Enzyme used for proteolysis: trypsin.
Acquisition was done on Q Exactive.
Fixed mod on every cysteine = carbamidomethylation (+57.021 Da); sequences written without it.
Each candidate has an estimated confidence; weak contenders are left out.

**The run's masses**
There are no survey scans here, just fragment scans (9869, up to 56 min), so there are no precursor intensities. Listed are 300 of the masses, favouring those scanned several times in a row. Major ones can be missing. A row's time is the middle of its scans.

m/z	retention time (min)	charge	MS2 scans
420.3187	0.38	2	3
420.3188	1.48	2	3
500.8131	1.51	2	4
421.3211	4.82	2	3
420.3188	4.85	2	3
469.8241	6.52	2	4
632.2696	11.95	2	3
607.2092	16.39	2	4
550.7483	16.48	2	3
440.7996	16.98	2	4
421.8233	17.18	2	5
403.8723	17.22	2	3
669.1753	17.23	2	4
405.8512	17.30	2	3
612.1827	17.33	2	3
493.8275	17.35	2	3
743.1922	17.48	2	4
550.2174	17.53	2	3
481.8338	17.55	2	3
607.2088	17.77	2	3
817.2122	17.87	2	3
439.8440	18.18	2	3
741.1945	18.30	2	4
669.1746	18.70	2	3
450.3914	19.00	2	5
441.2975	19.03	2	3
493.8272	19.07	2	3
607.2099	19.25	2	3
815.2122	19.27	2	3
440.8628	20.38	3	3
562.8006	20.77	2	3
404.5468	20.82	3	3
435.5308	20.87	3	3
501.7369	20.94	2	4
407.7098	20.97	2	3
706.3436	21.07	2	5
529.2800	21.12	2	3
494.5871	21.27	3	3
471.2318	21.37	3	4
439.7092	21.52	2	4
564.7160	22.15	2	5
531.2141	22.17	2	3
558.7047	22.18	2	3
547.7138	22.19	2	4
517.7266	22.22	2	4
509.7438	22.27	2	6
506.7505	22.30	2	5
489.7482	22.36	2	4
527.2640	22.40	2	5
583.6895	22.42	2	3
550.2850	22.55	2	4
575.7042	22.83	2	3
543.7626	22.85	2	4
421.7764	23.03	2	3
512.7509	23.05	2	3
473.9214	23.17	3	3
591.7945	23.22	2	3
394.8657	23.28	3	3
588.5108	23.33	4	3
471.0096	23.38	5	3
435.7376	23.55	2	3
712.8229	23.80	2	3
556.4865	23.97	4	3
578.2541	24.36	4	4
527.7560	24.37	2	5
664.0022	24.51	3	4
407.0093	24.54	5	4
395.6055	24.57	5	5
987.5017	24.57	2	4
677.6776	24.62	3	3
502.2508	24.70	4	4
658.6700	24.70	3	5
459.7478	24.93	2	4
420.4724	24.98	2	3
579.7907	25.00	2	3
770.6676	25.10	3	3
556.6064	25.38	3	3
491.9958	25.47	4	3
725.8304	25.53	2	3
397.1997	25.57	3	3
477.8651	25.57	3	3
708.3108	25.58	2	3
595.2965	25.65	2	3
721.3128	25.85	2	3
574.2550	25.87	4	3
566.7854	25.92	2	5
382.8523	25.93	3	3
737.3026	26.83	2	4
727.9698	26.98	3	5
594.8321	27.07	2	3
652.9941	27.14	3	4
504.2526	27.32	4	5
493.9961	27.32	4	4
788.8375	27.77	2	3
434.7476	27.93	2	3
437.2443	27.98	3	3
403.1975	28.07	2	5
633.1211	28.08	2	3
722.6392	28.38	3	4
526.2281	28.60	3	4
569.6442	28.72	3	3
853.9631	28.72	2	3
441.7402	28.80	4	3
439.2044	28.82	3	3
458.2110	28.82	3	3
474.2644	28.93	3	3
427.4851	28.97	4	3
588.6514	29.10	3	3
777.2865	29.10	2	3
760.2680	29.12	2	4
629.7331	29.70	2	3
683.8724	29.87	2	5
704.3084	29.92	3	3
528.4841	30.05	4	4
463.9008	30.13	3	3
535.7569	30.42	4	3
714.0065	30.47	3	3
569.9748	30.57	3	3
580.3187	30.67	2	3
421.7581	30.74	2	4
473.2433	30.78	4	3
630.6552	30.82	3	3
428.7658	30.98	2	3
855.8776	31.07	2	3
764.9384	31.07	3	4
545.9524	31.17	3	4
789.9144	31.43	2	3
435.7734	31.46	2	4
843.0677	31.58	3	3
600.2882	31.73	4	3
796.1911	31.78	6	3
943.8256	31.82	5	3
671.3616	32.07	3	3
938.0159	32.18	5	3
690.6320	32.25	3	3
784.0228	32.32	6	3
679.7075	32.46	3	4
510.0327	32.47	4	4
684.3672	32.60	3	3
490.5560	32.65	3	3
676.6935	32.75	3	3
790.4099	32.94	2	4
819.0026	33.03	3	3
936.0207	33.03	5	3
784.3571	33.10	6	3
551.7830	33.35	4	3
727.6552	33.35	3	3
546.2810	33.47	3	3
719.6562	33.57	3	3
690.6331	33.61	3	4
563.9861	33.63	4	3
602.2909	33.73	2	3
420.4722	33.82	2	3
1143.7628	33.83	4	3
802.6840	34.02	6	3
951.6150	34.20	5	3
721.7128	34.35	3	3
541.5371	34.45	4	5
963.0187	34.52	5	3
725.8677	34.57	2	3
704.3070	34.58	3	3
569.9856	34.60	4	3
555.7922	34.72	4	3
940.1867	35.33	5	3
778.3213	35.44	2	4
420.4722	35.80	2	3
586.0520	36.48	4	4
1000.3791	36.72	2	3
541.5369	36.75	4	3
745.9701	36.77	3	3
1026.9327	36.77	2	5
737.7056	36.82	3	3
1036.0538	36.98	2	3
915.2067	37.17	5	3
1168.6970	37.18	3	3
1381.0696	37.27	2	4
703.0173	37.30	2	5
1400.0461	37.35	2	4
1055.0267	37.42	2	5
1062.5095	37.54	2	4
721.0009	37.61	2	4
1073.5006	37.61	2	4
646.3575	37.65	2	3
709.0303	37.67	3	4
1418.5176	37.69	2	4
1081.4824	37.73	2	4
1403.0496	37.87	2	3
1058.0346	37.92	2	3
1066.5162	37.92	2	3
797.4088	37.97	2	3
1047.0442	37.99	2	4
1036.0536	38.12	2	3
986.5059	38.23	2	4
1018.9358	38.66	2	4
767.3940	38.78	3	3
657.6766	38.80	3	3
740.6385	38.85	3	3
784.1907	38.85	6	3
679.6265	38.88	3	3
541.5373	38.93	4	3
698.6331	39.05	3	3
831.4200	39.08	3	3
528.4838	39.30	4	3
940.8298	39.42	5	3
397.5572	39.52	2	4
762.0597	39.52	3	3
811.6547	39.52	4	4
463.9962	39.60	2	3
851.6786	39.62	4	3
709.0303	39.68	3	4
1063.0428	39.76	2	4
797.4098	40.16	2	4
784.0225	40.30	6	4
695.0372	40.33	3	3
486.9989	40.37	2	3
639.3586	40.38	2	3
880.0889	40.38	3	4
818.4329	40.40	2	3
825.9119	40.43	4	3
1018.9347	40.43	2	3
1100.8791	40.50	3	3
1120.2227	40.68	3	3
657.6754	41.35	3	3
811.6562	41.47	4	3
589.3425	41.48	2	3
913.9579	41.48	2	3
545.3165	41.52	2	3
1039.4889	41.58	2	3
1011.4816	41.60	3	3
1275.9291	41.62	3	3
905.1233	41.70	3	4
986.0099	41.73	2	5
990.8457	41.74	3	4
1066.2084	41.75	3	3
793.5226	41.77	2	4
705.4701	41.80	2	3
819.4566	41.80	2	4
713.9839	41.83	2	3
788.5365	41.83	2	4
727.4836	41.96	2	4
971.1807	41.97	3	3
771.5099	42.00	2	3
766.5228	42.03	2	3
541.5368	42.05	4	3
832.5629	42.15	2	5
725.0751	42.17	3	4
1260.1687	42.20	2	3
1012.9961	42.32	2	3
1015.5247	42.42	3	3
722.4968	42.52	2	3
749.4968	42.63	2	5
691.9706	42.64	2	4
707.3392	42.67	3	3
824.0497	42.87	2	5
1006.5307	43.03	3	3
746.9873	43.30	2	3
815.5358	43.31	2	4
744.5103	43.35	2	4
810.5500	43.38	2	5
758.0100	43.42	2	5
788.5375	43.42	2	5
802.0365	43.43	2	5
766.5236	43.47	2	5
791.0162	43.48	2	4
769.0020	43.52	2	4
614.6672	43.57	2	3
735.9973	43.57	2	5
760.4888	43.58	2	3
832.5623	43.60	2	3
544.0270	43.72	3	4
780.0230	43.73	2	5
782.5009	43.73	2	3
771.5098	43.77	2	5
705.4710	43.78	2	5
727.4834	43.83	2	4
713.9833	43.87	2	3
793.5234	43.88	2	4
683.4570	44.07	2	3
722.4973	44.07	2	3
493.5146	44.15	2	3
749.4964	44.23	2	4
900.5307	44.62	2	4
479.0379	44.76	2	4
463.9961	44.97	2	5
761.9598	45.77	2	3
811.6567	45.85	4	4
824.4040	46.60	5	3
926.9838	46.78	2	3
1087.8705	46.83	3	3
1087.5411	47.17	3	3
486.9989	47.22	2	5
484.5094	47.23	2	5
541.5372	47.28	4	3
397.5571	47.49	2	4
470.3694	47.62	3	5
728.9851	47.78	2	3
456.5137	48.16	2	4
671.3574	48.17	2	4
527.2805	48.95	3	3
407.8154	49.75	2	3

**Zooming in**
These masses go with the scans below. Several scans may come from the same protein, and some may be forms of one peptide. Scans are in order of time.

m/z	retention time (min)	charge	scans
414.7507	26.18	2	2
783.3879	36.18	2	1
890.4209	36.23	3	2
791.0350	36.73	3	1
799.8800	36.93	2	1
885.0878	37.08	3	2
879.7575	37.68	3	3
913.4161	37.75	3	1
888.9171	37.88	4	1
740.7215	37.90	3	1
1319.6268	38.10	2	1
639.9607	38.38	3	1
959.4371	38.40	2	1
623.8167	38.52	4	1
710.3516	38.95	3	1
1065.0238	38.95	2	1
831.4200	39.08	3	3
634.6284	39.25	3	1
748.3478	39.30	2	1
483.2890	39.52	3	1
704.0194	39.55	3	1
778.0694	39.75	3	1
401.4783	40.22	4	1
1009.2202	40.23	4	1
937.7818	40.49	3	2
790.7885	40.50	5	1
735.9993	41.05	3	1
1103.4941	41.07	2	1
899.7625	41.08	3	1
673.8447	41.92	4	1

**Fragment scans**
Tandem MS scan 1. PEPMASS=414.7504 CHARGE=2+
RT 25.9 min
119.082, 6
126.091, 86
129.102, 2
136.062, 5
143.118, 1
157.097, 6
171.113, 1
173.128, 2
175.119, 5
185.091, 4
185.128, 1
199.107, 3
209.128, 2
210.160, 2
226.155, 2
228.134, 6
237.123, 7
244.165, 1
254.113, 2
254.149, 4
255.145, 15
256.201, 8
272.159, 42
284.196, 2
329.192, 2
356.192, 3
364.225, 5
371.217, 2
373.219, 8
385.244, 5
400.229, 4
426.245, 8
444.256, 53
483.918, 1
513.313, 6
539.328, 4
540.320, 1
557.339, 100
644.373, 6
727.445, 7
Rank 1: TLGIATPR
Estimated probability: 98%
Peak assignments: int LG-CO (143.12); int LG (171.11); y1 (175.12); int IA (185.13); int TP (199.11); a3 (244.17); b3-H2O (254.15); y2-NH3 (255.15); b3 (272.16); int LGI (284.20); y3-NH3 (356.19); y7(2+) (364.23); y3 (373.22); b4 (385.24); y4-H2O (426.25); y4 (444.26); y7 (727.45)

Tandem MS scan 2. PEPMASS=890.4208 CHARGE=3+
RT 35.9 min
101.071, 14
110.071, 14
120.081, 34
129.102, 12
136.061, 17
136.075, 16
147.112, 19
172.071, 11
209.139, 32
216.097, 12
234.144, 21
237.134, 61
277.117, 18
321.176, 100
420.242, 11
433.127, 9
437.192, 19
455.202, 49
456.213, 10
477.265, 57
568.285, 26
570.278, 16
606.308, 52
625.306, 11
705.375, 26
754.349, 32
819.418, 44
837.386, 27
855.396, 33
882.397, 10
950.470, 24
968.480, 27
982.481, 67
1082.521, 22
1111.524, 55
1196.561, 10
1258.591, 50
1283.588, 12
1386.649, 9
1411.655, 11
Rank 1: HVW[Dioxidation]LGETINGGSQFEYNVEGVSSK
Estimated probability: 90%
Peak assignments: immonium Q (101.07); immonium H (110.07); immonium F (120.08); y1-H2O (129.10); immonium Y (136.08); y1 (147.11); int NG (172.07); a2 (209.14); int SQ (216.10); y2 (234.14); b2 (237.13); int FE (277.12); y3 (321.18); y4 (420.24); b3-H2O (437.19); b3 (455.20); y5 (477.27); b4 (568.29); b10(2+) (570.28); y6 (606.31); b5 (625.31); y7 (705.38); b6 (754.35); y8 (819.42); b7-H2O (837.39); b7 (855.40); b8-H2O (950.47); b8 (968.48); y9 (982.48); b9 (1082.52); y10 (1111.52); b11 (1196.56); y11 (1258.59); b12 (1283.59); y12 (1386.65); b13 (1411.66)

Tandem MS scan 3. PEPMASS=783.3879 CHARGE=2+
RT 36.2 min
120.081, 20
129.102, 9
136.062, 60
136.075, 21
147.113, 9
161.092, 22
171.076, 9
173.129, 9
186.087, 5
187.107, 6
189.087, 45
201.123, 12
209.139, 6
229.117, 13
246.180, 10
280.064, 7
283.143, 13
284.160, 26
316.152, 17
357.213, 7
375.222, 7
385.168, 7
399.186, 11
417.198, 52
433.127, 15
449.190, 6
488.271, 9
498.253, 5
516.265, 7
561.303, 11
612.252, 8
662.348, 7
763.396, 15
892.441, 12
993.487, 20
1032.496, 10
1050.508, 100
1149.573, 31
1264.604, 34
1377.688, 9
Rank 1: TSLDVGTETTWEVK
Estimated probability: 99%
Peak assignments: y1-H2O (129.10); y1 (147.11); a2 (161.09); b2-H2O (171.08); int SL-CO (173.13); b2 (189.09); int SL (201.12); int LD (229.12); y2 (246.18); b3-H2O (284.16); int SLD (316.15); y3-H2O (357.21); y3 (375.22); b4-H2O (399.19); b4 (417.20); a5 (488.27); b5-H2O (498.25); b5 (516.27); y4 (561.30); y5 (662.35); y6 (763.40); y7 (892.44); y8 (993.49); y9-H2O (1032.50); y9 (1050.51); y10 (1149.57); y11 (1264.60); y12 (1377.69)

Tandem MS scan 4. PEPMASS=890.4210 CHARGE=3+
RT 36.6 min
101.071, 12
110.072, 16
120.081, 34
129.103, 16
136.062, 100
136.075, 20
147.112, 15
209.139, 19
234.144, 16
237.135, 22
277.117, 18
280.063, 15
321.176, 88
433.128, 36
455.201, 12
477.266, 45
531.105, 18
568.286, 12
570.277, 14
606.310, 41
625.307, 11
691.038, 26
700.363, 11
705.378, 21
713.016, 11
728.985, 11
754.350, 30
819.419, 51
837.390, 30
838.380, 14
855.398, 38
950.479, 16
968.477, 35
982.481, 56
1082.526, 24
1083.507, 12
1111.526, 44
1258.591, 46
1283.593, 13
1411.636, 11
Same precursor as scan 2. Recurring here: that scan's y3, y5, y6, y7, y8, y9, y10 and y11.
Rank 1: HVW[Dioxidation]LGETINGGSQFEYNVEGVSSK
Estimated probability: 90%
Peak assignments: immonium Q (101.07); immonium H (110.07); immonium F (120.08); y1-H2O (129.10); immonium Y (136.08); y1 (147.11); a2 (209.14); y2 (234.14); b2 (237.14); int FE (277.12); y3 (321.18); b3 (455.20); y5 (477.27); b4 (568.29); b10(2+) (570.28); y6 (606.31); b5 (625.31); y7 (705.38); b6 (754.35); y8 (819.42); b7-H2O (837.39); b7 (855.40); b8-H2O (950.48); b8 (968.48); y9 (982.48); b9 (1082.53); y10 (1111.53); y11 (1258.59); b12 (1283.59)

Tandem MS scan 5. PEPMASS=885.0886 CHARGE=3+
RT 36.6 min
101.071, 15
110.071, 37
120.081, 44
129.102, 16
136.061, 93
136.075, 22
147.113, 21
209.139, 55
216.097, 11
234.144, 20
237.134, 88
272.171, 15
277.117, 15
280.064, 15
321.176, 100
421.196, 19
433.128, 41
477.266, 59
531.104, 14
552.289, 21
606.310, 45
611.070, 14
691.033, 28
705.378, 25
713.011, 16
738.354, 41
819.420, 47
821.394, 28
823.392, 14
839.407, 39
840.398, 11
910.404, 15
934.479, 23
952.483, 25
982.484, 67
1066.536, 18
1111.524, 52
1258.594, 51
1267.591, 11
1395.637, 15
Compared with scan 2, the neutral mass is about 16.00 Da lighter. Recurring here: that scan's y3, y5, y6, y7, y8, y9, y10 and y11. Shifted by that mass: scan 2's b4 to 552.29, b6 to 738.35, b7 to 839.41, b8 to 952.48, b9 to 1066.54.
Rank 1: HVW[Oxidation]LGETINGGSQFEYNVEGVSSK
Estimated probability: 75%
Peak assignments: immonium Q (101.07); immonium H (110.07); immonium F (120.08); y1-H2O (129.10); immonium Y (136.08); y1 (147.11); a2 (209.14); int SQ (216.10); y2 (234.14); b2 (237.13); int FE (277.12); y3 (321.18); b3-H2O (421.20); y5 (477.27); b4 (552.29); y6 (606.31); y7 (705.38); b6 (738.35); y8 (819.42); b7-H2O (821.39); b7 (839.41); b8-H2O (934.48); b8 (952.48); y9 (982.48); b9 (1066.54); y10 (1111.52); y11 (1258.59); b12 (1267.59)

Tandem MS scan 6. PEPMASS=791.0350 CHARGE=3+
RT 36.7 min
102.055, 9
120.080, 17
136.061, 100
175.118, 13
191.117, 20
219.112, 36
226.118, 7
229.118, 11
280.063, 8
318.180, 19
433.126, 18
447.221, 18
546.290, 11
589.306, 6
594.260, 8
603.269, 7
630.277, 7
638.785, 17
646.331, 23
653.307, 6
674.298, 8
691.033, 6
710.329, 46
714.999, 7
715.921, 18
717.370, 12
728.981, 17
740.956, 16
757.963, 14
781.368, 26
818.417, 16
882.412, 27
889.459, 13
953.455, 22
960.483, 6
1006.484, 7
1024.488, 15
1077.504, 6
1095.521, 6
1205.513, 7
Rank 1: AFVEVNEEGTEAAAATAGMM[Oxidation]TVR
Estimated probability: 60%
Also possible: AFVEVNEEGTEAAAATAGM[Oxidation]MTVR (35%)
The peaks do not settle the modification site.
Peak assignments (top candidate): immonium E (102.06); immonium F (120.08); y1 (175.12); a2 (191.12); b2 (219.11); int VE (229.12); b3 (318.18); b4 (447.22); b5 (546.29); y5-CH4SO (589.31); y6-CH4SO (646.33); y5 (653.31); y6 (710.33); y7-CH4SO (717.37); y7 (781.37); y8-CH4SO (818.42); y8 (882.41); y9 (953.46); y10-CH4SO (960.48); y10-H2O (1006.48); y10 (1024.49); y11-H2O (1077.50); y11 (1095.52)

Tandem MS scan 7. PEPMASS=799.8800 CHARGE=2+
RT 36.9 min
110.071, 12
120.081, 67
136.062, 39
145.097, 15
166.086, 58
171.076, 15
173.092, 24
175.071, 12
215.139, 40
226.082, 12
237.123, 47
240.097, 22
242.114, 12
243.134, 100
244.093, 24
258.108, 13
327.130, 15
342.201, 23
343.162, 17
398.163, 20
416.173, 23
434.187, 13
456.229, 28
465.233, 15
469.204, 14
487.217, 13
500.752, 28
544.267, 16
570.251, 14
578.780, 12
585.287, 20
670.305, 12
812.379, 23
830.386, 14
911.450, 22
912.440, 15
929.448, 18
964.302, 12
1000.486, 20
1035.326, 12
Rank 1: IEVNESGTVASSSTAF
Estimated probability: 99%
Peak assignments: immonium F (120.08); int TA-CO (145.10); y1 (166.09); int TA (173.09); int SS (175.07); a2 (215.14); int NE-H2O (226.08); y2 (237.12); b2 (243.13); int NE (244.09); b3 (342.20); int EVN (343.16); b5 (585.29); y7 (670.31); b8-H2O (812.38); b8 (830.39); b9-H2O (911.45); b9-NH3 (912.44); b9 (929.45); b10 (1000.49)

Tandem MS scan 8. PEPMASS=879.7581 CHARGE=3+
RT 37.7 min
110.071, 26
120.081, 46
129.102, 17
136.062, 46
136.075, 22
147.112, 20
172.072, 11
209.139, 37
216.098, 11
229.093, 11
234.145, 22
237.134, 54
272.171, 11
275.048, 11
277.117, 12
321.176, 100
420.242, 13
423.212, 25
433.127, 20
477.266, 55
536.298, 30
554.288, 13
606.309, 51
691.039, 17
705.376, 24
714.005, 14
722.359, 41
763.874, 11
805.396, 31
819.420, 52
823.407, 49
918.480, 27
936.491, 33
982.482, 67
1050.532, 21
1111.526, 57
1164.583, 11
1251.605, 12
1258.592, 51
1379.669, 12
Compared with scan 2, this peptide measures about 31.99 Da lighter. Shared peaks include scan 2's y4, y5, y6, y7, y8, y9, y10 and y11. Shifted by that mass: that scan's b3 to 423.21, b4 to 536.30, b6 to 722.36, b7 to 823.41, b8 to 936.49.
Rank 1: HVWLGETINGGSQFEYNVEGVSSK
Estimated probability: 99%
Peak assignments: immonium H (110.07); immonium F (120.08); y1-H2O (129.10); immonium Y (136.08); y1 (147.11); int NG (172.07); a2 (209.14); int SQ (216.10); int NGG (229.09); y2 (234.15); b2 (237.13); int FE (277.12); y3 (321.18); y4 (420.24); b3 (423.21); y5 (477.27); b4 (536.30); y6 (606.31); y7 (705.38); b6 (722.36); b14(2+) (763.87); b7-H2O (805.40); y8 (819.42); b7 (823.41); b8-H2O (918.48); b8 (936.49); y9 (982.48); b9 (1050.53); y10 (1111.53); b11 (1164.58); b12 (1251.61); y11 (1258.59); b13 (1379.67)

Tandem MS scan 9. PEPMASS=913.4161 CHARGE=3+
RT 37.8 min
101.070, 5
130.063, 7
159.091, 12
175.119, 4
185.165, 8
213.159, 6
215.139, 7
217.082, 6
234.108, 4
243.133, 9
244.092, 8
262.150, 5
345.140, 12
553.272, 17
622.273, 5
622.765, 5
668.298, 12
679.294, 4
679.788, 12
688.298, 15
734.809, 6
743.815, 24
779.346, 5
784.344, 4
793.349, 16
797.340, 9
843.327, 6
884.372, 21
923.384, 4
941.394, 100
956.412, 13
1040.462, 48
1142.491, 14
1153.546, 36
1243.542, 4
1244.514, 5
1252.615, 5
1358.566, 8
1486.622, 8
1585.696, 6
Rank 1: LESDTHCLWTDQVLVGSEDYQSR
Estimated probability: 99%
Peak assignments: immonium Q (101.07); immonium W (159.09); y1 (175.12); int VL-CO (185.17); int VL (213.16); a2 (215.14); int ES (217.08); b2 (243.13); int DQ (244.09); y2 (262.15); int TDQ (345.14); y4 (553.27); b10(2+) (622.27); y5 (668.30); b11(2+) (679.79); b12-H2O(2+) (734.81); b12(2+) (743.82); b13-H2O(2+) (784.34); b13(2+) (793.35); y6 (797.34); b7 (843.33); y7 (884.37); y8-H2O (923.38); y8 (941.39); b8 (956.41); y9 (1040.46); b9 (1142.49); y10 (1153.55); b10 (1243.54); y11 (1252.62); b11 (1358.57); b12 (1486.62); b13 (1585.70)

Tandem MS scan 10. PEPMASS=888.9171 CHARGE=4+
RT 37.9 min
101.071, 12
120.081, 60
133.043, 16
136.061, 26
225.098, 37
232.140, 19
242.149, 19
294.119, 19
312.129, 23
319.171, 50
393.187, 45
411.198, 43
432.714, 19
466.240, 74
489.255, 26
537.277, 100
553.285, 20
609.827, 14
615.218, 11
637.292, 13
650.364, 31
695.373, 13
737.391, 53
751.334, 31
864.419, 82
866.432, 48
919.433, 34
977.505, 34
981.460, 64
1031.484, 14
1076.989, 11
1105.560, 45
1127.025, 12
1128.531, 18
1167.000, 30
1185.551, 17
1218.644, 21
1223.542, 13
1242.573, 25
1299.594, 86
Rank 1: SHSVPEGGLLQIGQEKN[Deamidated]GCCVGGGFDESLAFSGR picked at isotope +2
Estimated probability: 85%
Peak assignments: immonium Q (101.07); immonium F (120.08); immonium C(cam) (133.04); b2 (225.10); y2 (232.14); int LQ (242.15); b3-H2O (294.12); b3 (312.13); y3 (319.17); b4-H2O (393.19); b4 (411.20); b9(2+) (432.71); y4 (466.24); b10(2+) (489.26); y5 (537.28); b11(2+) (553.29); b12(2+) (609.83); b6 (637.29); y6 (650.36); y7 (737.39); b8 (751.33); b9 (864.42); y8 (866.43); b10 (977.51); y9 (981.46); b20(2+) (1076.99); b11 (1105.56); y10 (1128.53); y22(2+) (1167.00); y11 (1185.55); b12 (1218.64); y23(2+) (1223.54); y12 (1242.57); y13 (1299.59)

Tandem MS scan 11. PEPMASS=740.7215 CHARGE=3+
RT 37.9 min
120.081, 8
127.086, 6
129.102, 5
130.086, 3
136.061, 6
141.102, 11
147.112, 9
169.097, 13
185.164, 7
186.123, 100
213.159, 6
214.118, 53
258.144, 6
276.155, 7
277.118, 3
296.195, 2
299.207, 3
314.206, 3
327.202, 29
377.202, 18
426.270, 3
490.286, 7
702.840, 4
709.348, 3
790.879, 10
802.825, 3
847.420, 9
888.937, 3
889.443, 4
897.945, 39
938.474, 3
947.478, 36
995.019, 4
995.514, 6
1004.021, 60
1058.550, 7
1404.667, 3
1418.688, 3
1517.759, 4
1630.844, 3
Rank 1: NVLVTLYERDEGNNLLTEK
Estimated probability: 99%
Peak assignments: y1-H2O (129.10); y1-NH3 (130.09); y1 (147.11); int VL-CO (185.16); a2 (186.12); int VL (213.16); b2 (214.12); y2-H2O (258.14); y2 (276.16); int LVT-H2O (296.20); a3 (299.21); int LVT (314.21); b3 (327.20); y3 (377.20); b4 (426.27); y4 (490.29); y12(2+) (709.35); y13(2+) (790.88); y14(2+) (847.42); y15-H2O(2+) (888.94); y15-H2O(2+) M+1 (889.44); y15(2+) (897.95); y16-H2O(2+) (938.47); y16(2+) (947.48); y17-H2O(2+) (995.02); y17-NH3(2+) (995.51); y17(2+) (1004.02)

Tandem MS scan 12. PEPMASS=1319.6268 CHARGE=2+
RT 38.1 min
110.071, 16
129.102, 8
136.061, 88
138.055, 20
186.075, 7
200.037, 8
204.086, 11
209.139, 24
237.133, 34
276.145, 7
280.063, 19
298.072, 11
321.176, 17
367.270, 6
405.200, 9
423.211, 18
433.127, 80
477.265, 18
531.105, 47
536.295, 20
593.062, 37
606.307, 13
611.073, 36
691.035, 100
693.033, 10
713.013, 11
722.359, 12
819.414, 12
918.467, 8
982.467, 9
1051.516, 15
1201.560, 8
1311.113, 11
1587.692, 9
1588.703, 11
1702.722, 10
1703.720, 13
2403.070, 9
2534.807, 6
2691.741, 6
Against scan 8, this peptide measures about 0.99 Da heavier. Recurring here: that scan's b2, b3, b4, b6, y3, y5, y6 and y8. Moved by the same mass: that scan's b9 to 1051.52.
Rank 1: HVWLGETIN[Deamidated]GGSQFEYNVEGVSSK
Estimated probability: 85%
Peak assignments: immonium H (110.07); y1-H2O (129.10); a2 (209.14); b2 (237.13); y3 (321.18); b3-H2O (405.20); b3 (423.21); y5 (477.27); b4 (536.30); y6 (606.31); b6 (722.36); y8 (819.41); b8-H2O (918.47); b9 (1051.52); y22(2+) (1201.56); parent-NH3(2+) (1311.11)

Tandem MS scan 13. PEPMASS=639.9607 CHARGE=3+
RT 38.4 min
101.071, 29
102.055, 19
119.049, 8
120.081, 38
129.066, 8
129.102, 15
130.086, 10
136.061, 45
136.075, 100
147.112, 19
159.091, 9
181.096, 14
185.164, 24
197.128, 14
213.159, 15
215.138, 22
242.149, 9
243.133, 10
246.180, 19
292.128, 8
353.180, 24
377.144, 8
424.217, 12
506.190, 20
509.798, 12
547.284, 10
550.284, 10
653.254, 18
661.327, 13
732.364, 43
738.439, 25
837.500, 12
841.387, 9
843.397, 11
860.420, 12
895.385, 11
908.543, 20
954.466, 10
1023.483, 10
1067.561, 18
Rank 1: M[Oxidation]TQEFLEYQANWDVK
Estimated probability: 99%
Peak assignments: immonium Q (101.07); immonium E (102.06); immonium F (120.08); y1-H2O (129.10); y1-NH3 (130.09); immonium Y (136.08); y1 (147.11); immonium W (159.09); int LE-CO (215.14); int LE (243.13); y2 (246.18); int YQ (292.13); b3 (377.14); b4 (506.19); y4 (547.28); b5 (653.25); y5 (661.33); y6 (732.36); y7-NH3 (843.40); y7 (860.42); b7 (895.39); y8 (1023.48)

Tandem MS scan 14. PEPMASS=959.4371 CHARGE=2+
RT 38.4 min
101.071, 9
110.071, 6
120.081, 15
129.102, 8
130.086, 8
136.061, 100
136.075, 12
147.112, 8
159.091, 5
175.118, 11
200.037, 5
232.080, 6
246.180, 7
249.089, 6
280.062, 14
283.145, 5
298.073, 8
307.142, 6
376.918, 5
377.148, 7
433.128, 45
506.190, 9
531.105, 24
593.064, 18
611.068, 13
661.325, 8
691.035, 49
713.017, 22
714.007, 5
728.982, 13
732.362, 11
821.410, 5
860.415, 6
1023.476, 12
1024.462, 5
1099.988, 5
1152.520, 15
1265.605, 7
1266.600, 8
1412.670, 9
Same neutral mass as scan 13, at another charge and at about the same time. Recurring here: scan 13's b3, b4, y1, y2, y5, y6, y7 and y8.
Rank 1: M[Oxidation]TQEFLEYQANWDVK
Estimated probability: 99%
Peak assignments: immonium Q (101.07); immonium F (120.08); y1-H2O (129.10); y1-NH3 (130.09); immonium Y (136.08); y1 (147.11); immonium W (159.09); y2 (246.18); b2 (249.09); b3 (377.15); b4 (506.19); y5 (661.33); y6 (732.36); y7 (860.42); y8 (1023.48); y9 (1152.52); y10 (1265.61); y10 M+1 (1266.60); y11 (1412.67)

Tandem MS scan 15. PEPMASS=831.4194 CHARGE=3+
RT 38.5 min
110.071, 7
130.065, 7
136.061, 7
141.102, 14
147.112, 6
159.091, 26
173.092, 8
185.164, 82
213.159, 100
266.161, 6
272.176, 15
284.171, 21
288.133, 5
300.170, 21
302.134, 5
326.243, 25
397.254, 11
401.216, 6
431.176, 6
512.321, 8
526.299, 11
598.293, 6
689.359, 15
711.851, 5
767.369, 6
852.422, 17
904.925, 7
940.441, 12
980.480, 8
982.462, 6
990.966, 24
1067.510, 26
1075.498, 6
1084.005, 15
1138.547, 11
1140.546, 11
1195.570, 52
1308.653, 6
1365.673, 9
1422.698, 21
Rank 1: LVLWTAEEQGGIGASQYYELHK
Estimated probability: 99%
Peak assignments: immonium H (110.07); y1 (147.11); immonium W (159.09); int TA (173.09); a2 (185.16); b2 (213.16); y2-H2O (266.16); int LW-CO (272.18); y2 (284.17); int WT (288.13); int LW (300.17); int TAE (302.13); b3 (326.24); y3 (397.25); int LWT (401.22); int TAEE (431.18); b4 (512.32); y4 (526.30); y10(2+) (598.29); y5 (689.36); y13(2+) (711.85); y14-NH3(2+) (767.37); y6 (852.42); y16(2+) (904.93); y17(2+) (940.44); y7 (980.48); y18(2+) (990.97); y8 (1067.51); y19-NH3(2+) (1075.50); y19(2+) (1084.01); y9 (1138.55); y20(2+) (1140.55); y10 (1195.57); y11 (1308.65); y12 (1365.67); y13 (1422.70)

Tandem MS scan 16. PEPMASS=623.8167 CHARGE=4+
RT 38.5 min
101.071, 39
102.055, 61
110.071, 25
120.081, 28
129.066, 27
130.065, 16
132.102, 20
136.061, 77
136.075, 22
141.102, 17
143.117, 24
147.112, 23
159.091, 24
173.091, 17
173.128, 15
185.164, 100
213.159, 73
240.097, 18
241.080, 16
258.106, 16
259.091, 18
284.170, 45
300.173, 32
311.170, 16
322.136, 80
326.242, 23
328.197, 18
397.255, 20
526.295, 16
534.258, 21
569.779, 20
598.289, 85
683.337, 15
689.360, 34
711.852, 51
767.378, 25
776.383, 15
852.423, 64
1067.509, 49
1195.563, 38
The same neutral mass as scan 15, in a different charge state and at about the same time. The peaks in common include that scan's y3, y4, y5, y6, y8, y10, y10(2+) and y13(2+).
Rank 1: LVLWTAEEQGGIGASQYYELHK
Estimated probability: 99%
Peak assignments: immonium Q (101.07); immonium E (102.06); immonium H (110.07); int GA (129.07); immonium Y (136.08); y1 (147.11); immonium W (159.09); int TA (173.09); a2 (185.16); b2 (213.16); int EQ-H2O (240.10); int EE-H2O (241.08); int EQ (258.11); int EE (259.09); y2 (284.17); b3 (326.24); y3 (397.26); y4 (526.30); y8(2+) (534.26); y9(2+) (569.78); y10(2+) (598.29); y12(2+) (683.34); y5 (689.36); y13(2+) (711.85); y14-NH3(2+) (767.38); y6 (852.42); y8 (1067.51); y10 (1195.56)

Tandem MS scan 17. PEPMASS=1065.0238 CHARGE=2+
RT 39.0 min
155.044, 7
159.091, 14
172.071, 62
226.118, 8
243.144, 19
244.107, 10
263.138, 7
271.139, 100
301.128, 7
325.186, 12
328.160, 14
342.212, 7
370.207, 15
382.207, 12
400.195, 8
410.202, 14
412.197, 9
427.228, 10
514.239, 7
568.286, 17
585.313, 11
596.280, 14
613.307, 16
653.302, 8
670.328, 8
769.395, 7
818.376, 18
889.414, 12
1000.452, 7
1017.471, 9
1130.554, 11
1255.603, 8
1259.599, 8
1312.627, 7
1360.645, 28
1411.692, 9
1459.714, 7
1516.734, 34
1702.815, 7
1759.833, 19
Rank 1: GNVVGWGVTEIQAHGGAQYVS
Estimated probability: 99%
Peak assignments: b2-NH3 (155.04); immonium W (159.09); b2 (172.07); a3 (243.14); int GW (244.11); int YV (263.14); b3 (271.14); int GWG (301.13); a4 (342.21); b4 (370.21); int VGWG (400.20); b5-NH3 (410.20); b5 (427.23); a6 (585.31); b6-NH3 (596.28); b6 (613.31); b7-NH3 (653.30); b7 (670.33); b8 (769.40); y8 (818.38); y9 (889.41); y10-NH3 (1000.45); y10 (1017.47); y11 (1130.55); y12 (1259.60); y13 (1360.65); y14 (1459.71); y15 (1516.73); y16 (1702.82); y17 (1759.83)

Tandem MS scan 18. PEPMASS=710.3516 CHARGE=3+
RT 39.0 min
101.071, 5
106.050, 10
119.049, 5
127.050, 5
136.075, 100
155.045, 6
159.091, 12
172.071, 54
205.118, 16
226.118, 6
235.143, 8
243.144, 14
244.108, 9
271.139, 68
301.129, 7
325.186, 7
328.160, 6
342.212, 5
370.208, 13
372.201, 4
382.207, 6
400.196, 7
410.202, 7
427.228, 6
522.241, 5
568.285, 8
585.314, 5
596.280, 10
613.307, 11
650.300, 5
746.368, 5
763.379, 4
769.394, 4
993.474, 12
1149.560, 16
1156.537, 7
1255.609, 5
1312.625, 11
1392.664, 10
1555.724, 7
The same neutral mass as scan 17, in a different charge state and at about the same time. The peaks in common include that scan's b2, b3, b4, b5, b6 and b8.
Rank 1: GNVVGWGVTEIQAHGGAQYVS
Estimated probability: 90%
Peak assignments: immonium Q (101.07); y1 (106.05); immonium Y (136.08); b2-NH3 (155.05); immonium W (159.09); b2 (172.07); y2 (205.12); a3 (243.14); int GW (244.11); b3 (271.14); int GWG (301.13); a4 (342.21); b4 (370.21); int VGWG (400.20); b5-NH3 (410.20); b5 (427.23); a6 (585.31); b6-NH3 (596.28); b6 (613.31); b8 (769.39)

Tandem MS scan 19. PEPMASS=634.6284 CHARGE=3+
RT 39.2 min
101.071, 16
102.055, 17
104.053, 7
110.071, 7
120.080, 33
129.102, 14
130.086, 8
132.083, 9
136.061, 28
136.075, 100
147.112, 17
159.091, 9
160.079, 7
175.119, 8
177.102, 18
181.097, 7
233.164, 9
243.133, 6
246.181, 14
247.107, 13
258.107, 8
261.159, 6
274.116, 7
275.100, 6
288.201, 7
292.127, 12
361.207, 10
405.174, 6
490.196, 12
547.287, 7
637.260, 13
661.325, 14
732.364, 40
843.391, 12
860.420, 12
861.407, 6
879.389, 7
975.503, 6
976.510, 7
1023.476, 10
Against scan 14, this peptide measures about 16.00 Da lighter. The peaks in common include scan 14's y1, y2, y5, y6, y7 and y8. Shifted by that mass: that scan's b4 to 490.20.
Rank 1: MTQEFLEYQANWDVK
Estimated probability: 99%
Peak assignments: immonium Q (101.07); immonium E (102.06); immonium M (104.05); immonium F (120.08); y1-H2O (129.10); y1-NH3 (130.09); immonium Y (136.08); y1 (147.11); immonium W (159.09); int FL-CO (233.16); int LE (243.13); y2 (246.18); int QE (258.11); int FL (261.16); int YQ (292.13); y3 (361.21); int QEF (405.17); b4 (490.20); y4 (547.29); b5 (637.26); y5 (661.33); y6 (732.36); y7-NH3 (843.39); y7 (860.42); b7 (879.39); y8 (1023.48)

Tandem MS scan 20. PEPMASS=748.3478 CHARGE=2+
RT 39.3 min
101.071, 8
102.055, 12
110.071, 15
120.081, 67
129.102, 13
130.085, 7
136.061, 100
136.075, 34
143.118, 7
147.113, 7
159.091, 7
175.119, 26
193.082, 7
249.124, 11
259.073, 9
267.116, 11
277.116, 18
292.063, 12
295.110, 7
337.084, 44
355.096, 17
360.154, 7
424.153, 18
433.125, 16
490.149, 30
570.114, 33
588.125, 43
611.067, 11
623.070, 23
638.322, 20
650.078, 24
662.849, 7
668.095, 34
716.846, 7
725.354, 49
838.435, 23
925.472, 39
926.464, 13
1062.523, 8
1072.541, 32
Rank 1: FEM[Oxidation]FSLSGTFGTR
Estimated probability: 99%
Peak assignments: immonium E (102.06); immonium F (120.08); y1 (175.12); a2 (249.12); b2 (277.12); b3-CH4SO (360.15); b3 (424.15); y6 (638.32); y7 (725.35); y8 (838.44); y9 (925.47); y10 (1072.54)

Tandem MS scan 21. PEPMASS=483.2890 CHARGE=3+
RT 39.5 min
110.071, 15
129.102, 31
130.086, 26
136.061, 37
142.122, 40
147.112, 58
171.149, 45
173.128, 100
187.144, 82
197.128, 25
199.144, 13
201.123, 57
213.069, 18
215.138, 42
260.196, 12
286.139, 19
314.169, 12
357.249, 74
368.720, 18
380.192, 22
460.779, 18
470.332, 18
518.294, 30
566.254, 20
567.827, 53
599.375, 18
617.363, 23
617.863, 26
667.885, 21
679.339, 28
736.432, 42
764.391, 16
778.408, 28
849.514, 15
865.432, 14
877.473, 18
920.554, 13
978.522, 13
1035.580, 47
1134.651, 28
Rank 1: ITVVDALHEIPLK
Estimated probability: 99%
Peak assignments: immonium H (110.07); y1-H2O (129.10); y1-NH3 (130.09); y1 (147.11); int VV-CO (171.15); int TV-CO (173.13); a2 (187.14); b2-H2O (197.13); int VV (199.14); int TV (201.12); b2 (215.14); y2 (260.20); int VDA (286.14); int VVD (314.17); y3 (357.25); y6(2+) (368.72); int LHE (380.19); y8(2+) (460.78); y4 (470.33); y9(2+) (518.29); y10(2+) (567.83); y5 (599.38); y11(2+) (617.36); y11(2+) M+1 (617.86); y12(2+) (667.89); y6 (736.43); y7 (849.51); y8 (920.55); b9 (978.52); y9 (1035.58); y10 (1134.65)

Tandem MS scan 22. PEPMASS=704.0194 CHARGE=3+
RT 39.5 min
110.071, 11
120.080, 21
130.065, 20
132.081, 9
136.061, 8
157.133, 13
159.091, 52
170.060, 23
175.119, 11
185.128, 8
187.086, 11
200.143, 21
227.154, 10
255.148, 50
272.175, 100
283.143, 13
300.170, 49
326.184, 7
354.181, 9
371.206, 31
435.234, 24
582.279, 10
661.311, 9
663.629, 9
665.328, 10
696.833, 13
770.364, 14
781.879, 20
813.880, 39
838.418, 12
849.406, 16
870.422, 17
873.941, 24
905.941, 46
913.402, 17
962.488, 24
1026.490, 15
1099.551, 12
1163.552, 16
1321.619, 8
Rank 1: WLAISFASAHLTM[Oxidation]TEPYR
Estimated probability: 99%
Peak assignments: immonium H (110.07); immonium F (120.08); int LA-CO (157.13); immonium W (159.09); y1 (175.12); int LA (185.13); a2 (272.18); b2 (300.17); b3 (371.21); y3 (435.23); y9(2+) (582.28); y11(2+) (661.31); y5 (665.33); y12(2+) (696.83); y13(2+) (770.36); y14-CH4SO(2+) (781.88); y14(2+) (813.88); y15-CH4SO(2+) (838.42); y7-CH4SO (849.41); y15(2+) (870.42); y16-CH4SO(2+) (873.94); y16(2+) (905.94); y7 (913.40); y17(2+) (962.49); y8 (1026.49); y9-CH4SO (1099.55); y9 (1163.55); y11 (1321.62)

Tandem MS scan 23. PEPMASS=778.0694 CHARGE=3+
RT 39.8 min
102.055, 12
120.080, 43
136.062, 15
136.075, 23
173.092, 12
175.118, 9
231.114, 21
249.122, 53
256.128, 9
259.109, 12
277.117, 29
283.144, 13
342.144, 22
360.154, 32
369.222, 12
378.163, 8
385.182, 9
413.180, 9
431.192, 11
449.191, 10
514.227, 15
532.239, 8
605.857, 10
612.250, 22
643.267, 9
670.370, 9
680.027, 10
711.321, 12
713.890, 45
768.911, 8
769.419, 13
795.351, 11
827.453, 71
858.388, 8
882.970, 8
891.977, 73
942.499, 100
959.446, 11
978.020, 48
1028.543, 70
Rank 1: EFTATEVQSETALLTWRPPR
Estimated probability: 99%
Peak assignments: a1 (102.06); immonium F (120.08); int TA (173.09); y1 (175.12); a2 (249.12); b2-H2O (259.11); b2 (277.12); b3-H2O (360.15); y3 (369.22); b3 (378.16); b4-H2O (431.19); b5-H2O (532.24); y10(2+) (605.86); y11(2+) (670.37); y12(2+) (713.89); y13-H2O(2+) (768.91); y13-H2O(2+) M+1 (769.42); y14(2+) (827.45); y15-H2O(2+) (882.97); y15(2+) (891.98); y16(2+) (942.50); y17(2+) (978.02); y18(2+) (1028.54)

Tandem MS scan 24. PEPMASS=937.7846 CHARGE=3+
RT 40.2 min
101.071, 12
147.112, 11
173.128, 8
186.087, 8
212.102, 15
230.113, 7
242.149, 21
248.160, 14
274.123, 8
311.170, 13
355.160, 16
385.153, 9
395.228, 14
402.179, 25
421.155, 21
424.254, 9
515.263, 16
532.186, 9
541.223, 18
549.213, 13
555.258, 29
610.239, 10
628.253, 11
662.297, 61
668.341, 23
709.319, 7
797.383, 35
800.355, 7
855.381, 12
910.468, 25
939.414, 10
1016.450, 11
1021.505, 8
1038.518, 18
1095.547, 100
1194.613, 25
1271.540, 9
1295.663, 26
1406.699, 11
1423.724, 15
Rank 1: IQCLM[Oxidation]PEQGESVQTVGQIELCFTK
Estimated probability: 99%
Peak assignments: immonium Q (101.07); y1 (147.11); int QG (186.09); int QT-H2O (212.10); int QT (230.11); b2 (242.15); y2 (248.16); int CL (274.12); int PEQ (355.16); b3-NH3 (385.15); y3 (395.23); b3 (402.18); int CLM[Oxidation] (421.16); b4 (515.26); int PEQGE (541.22); int QCLM[Oxidation] (549.21); y4 (555.26); int PEQGES (628.25); b5 (662.30); y5 (668.34); y6 (797.38); y7 (910.47); b8 (1016.45); y8-NH3 (1021.51); y8 (1038.52); y9 (1095.55); y10 (1194.61); b11-H2O (1271.54); y11 (1295.66); y12-NH3 (1406.70); y12 (1423.72)

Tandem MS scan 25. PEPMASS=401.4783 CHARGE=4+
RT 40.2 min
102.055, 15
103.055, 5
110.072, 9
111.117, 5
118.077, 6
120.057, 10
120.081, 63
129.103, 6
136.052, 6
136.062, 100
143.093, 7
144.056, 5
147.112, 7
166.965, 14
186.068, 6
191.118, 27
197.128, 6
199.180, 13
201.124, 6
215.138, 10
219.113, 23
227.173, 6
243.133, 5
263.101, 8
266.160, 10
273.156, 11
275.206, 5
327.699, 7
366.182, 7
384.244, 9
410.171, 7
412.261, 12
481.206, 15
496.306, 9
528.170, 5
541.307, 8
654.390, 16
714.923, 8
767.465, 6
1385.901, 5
Rank 1: AFFDIEILLEHKK
Estimated probability: 99%
Peak assignments: immonium E (102.06); immonium H (110.07); immonium F (120.08); y1-H2O (129.10); y1 (147.11); a2 (191.12); int IL-CO (199.18); int IE-CO (215.14); b2 (219.11); int IL (227.17); int IE (243.13); int FD (263.10); int HK (266.16); y2 (275.21); y5(2+) (327.70); b3 (366.18); y6(2+) (384.24); int FFD (410.17); y3 (412.26); b4 (481.21); y8-H2O(2+) (496.31); y4 (541.31); y5 (654.39); y6 (767.47)

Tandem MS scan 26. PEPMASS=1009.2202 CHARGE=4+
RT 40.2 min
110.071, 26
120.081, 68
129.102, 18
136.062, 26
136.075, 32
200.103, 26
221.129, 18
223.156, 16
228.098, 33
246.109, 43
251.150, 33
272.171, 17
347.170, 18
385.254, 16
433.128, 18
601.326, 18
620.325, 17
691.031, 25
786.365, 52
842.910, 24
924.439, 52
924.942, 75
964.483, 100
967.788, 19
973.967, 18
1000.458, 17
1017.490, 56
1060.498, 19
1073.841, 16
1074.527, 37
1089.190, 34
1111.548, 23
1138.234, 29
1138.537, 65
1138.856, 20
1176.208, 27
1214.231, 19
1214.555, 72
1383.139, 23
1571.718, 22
Rank 1: SGTFNDFSYLHTNCLELSVYLGCDKFPHESELPR picked at isotope +1
Estimated probability: 80%
Also possible: SGTFNDFSYLHTN[Deamidated]CLELSVYLGCDKFPHESELPR (5%)
Deamidation and a 13C precursor both add about 1 Da.
Peak assignments (top candidate): immonium H (110.07); immonium F (120.08); immonium Y (136.08); int LH-CO (223.16); b3-H2O (228.10); b3 (246.11); int LH (251.15); y2 (272.17); y3 (385.25); y5 (601.33); y10(2+) (620.33); y13(2+) (786.37); y14(2+) (842.91); y15(2+) (924.44); y15(2+) M+1 (924.94); y8 (964.48); y24(3+) (967.79); y16(2+) (973.97); b17(2+) (1000.46); y17(2+) (1017.49); y9 (1111.55); y19(2+) (1138.54); y29(3+) (1176.21); y30(3+) (1214.23); y13 (1571.72)

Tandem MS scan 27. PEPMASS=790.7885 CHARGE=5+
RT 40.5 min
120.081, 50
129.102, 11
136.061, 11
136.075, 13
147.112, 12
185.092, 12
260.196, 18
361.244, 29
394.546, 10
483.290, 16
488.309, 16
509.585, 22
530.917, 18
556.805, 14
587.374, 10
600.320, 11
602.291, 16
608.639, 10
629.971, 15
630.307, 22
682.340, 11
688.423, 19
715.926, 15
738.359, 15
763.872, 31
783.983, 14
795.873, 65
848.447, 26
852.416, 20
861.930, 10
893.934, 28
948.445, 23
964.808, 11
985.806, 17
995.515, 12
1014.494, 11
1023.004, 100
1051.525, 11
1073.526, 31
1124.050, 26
Rank 1: RRPVIVPM[Dioxidation]MSM[Oxidation]EDLTTPYFRDEELFCTVVELK
Estimated probability: 20%
Also possible: RRPVIVPMM[Dioxidation]SM[Oxidation]EDLTTPYFRDEELFCTVVELK (20%)
The peaks do not settle the modification site.
Peak assignments (top candidate): immonium F (120.08); y1-H2O (129.10); immonium Y (136.08); y1 (147.11); y2 (260.20); b6(2+) (361.24); y4 (488.31); b13(3+) (530.92); b9(2+) (556.81); y5 (587.37); b10(2+) (600.32); b15(3+) (602.29); y16(3+) (682.34); y6 (688.42); b12(2+) (738.36); b13(2+) (795.87); y7 (848.45); b14(2+) (852.42); b15-H2O(2+) (893.93); b24(3+) (985.81); y8 (995.52); y16-NH3(2+) (1014.49); y16(2+) (1023.00); y17(2+) (1073.53); y18(2+) (1124.05)

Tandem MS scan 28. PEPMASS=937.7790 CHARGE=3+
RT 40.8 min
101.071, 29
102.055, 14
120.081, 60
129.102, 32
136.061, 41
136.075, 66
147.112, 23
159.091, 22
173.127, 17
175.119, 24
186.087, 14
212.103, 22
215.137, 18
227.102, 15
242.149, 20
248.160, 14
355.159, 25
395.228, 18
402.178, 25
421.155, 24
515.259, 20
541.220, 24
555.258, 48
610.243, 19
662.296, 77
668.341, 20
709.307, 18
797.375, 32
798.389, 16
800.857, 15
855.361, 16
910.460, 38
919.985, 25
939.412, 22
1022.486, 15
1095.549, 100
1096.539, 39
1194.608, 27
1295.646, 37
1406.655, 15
Same precursor as scan 24. The peaks in common include that scan's y3, y4, y5, y6, y7, y9, y10 and y11.
Rank 1: IQCLM[Oxidation]PEQGESVQTVGQIELCFTK
Estimated probability: 99%
Peak assignments: immonium Q (101.07); immonium E (102.06); immonium F (120.08); y1-H2O (129.10); y1 (147.11); int QG (186.09); int PE (227.10); b2 (242.15); y2 (248.16); int PEQ (355.16); y3 (395.23); b3 (402.18); int CLM[Oxidation] (421.16); b4 (515.26); int PEQGE (541.22); y4 (555.26); b5 (662.30); y5 (668.34); y6 (797.38); y7 (910.46); y9 (1095.55); y10 (1194.61); y11 (1295.65)

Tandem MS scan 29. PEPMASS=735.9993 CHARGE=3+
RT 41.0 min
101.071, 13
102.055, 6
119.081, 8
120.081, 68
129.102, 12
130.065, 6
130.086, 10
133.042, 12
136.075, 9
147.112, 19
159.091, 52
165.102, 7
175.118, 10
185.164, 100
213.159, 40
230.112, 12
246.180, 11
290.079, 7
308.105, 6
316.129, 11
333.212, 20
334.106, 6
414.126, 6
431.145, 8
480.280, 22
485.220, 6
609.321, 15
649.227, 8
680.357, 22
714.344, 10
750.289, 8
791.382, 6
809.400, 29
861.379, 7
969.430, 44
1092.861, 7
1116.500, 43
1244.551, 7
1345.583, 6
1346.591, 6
Rank 1: LVWEDAM[Oxidation]TQFCEAEFSVK
Estimated probability: 99%
Peak assignments: immonium Q (101.07); immonium E (102.06); immonium F (120.08); y1-H2O (129.10); y1-NH3 (130.09); immonium C(cam) (133.04); y1 (147.11); immonium W (159.09); a2 (185.16); b2 (213.16); int TQ (230.11); y2 (246.18); int CE (290.08); int FC (308.11); int WE (316.13); y3 (333.21); int DAM[Oxidation] (334.11); y4 (480.28); y8(2+) (485.22); y5 (609.32); y6 (680.36); b6 (714.34); y7-H2O (791.38); y7 (809.40); b7 (861.38); y8 (969.43); y9 (1116.50); y10 (1244.55)

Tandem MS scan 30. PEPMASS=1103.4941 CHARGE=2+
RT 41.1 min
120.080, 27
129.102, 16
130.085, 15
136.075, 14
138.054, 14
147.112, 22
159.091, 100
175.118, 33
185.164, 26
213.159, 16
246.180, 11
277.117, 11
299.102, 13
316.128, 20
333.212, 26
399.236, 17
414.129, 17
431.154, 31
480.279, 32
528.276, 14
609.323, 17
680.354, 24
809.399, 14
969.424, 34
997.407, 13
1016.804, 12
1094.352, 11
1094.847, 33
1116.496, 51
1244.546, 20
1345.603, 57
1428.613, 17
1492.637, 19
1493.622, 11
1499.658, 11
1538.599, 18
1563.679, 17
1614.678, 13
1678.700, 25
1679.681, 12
Same neutral mass as scan 29, in a different charge state and at about the same time. Recurring here: scan 29's y3, y4, y5, y6, y7, y8, y9 and y10.
Rank 1: LVWEDAM[Oxidation]TQFCEAEFSVK
Estimated probability: 99%
Peak assignments: immonium F (120.08); y1-H2O (129.10); y1-NH3 (130.09); y1 (147.11); immonium W (159.09); a2 (185.16); b2 (213.16); y2 (246.18); int EF (277.12); int WE (316.13); y3 (333.21); b3 (399.24); int WED (431.15); y4 (480.28); b4 (528.28); y5 (609.32); y6 (680.35); y7 (809.40); y8 (969.42); y16(2+) (997.41); y9 (1116.50); y10 (1244.55); y11 (1345.60); y12 (1492.64); y13 (1563.68); y14 (1678.70)

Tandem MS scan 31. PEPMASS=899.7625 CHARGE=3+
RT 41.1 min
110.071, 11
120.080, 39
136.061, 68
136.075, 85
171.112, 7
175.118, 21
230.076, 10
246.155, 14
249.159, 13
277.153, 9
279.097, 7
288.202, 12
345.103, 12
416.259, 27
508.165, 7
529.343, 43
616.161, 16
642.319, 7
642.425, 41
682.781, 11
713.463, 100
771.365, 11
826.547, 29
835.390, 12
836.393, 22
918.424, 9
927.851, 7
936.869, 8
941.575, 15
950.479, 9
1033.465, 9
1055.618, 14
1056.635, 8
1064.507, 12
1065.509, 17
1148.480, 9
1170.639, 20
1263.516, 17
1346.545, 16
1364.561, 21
Rank 1: YIVHEEFDDDTYDNDIALLQLR
Estimated probability: 99%
Peak assignments: immonium H (110.07); immonium F (120.08); immonium Y (136.08); y1 (175.12); int DN (230.08); a2 (249.16); b2 (277.15); int YD (279.10); y2 (288.20); int DND (345.10); y3 (416.26); int YDND (508.17); y4 (529.34); b5 (642.32); y5 (642.43); b11(2+) (682.78); y6 (713.46); b6 (771.37); y7 (826.55); b7 (918.42); b15-NH3(2+) (927.85); y8 (941.58); b8 (1033.47); y9 (1055.62); b9 (1148.48); y10 (1170.64); b10 (1263.52); b11-H2O (1346.55); b11 (1364.56)

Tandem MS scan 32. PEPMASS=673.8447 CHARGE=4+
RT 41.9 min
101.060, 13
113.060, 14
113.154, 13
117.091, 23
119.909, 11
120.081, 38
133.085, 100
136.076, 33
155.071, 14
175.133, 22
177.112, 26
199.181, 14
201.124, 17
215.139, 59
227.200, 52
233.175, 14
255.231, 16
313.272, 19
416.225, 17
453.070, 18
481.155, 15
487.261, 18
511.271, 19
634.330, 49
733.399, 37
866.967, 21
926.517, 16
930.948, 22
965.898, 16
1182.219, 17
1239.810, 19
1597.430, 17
Rank 1: HADKEDLVILFVDSYDVVFASGPR
Estimated probability: 90%
Peak assignments: immonium F (120.08); immonium Y (136.08); y4 (416.23); int DSYD (481.16); y5 (487.26); b9(2+) (511.27); y6 (634.33); y7 (733.40); b16(2+) (930.95)

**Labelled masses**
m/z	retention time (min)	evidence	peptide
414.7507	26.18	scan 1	TLGIATPR
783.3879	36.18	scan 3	TSLDVGTETTWEVK
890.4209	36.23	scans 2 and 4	HVW[Dioxidation]LGETINGGSQFEYNVEGVSSK
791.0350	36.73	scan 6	AFVEVNEEGTEAAAATAGMM[Oxidation]TVR (site uncertain)
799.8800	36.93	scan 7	IEVNESGTVASSSTAF
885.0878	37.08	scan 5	HVW[Oxidation]LGETINGGSQFEYNVEGVSSK (uncertain)
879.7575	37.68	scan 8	HVWLGETINGGSQFEYNVEGVSSK
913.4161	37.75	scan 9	LESDTHCLWTDQVLVGSEDYQSR
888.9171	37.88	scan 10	SHSVPEGGLLQIGQEKN[Deamidated]GCCVGGGFDESLAFSGR picked at isotope +2
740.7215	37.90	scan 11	NVLVTLYERDEGNNLLTEK
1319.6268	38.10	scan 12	HVWLGETIN[Deamidated]GGSQFEYNVEGVSSK
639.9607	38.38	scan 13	M[Oxidation]TQEFLEYQANWDVK
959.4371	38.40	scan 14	M[Oxidation]TQEFLEYQANWDVK
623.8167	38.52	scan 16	LVLWTAEEQGGIGASQYYELHK
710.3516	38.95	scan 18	GNVVGWGVTEIQAHGGAQYVS
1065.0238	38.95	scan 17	GNVVGWGVTEIQAHGGAQYVS
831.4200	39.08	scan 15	LVLWTAEEQGGIGASQYYELHK
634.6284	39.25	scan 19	MTQEFLEYQANWDVK
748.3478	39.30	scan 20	FEM[Oxidation]FSLSGTFGTR
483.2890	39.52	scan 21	ITVVDALHEIPLK
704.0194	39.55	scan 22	WLAISFASAHLTM[Oxidation]TEPYR
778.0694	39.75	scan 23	EFTATEVQSETALLTWRPPR
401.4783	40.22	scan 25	AFFDIEILLEHKK
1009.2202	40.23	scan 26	SGTFNDFSYLHTNCLELSVYLGCDKFPHESELPR picked at isotope +1 (uncertain)
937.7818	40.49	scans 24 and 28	IQCLM[Oxidation]PEQGESVQTVGQIELCFTK
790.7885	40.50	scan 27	RRPVIVPM[Dioxidation]MSM[Oxidation]EDLTTPYFRDEELFCTVVELK (only a guess)
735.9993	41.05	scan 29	LVWEDAM[Oxidation]TQFCEAEFSVK
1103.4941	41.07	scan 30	LVWEDAM[Oxidation]TQFCEAEFSVK
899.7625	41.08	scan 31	YIVHEEFDDDTYDNDIALLQLR
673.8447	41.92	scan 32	HADKEDLVILFVDSYDVVFASGPR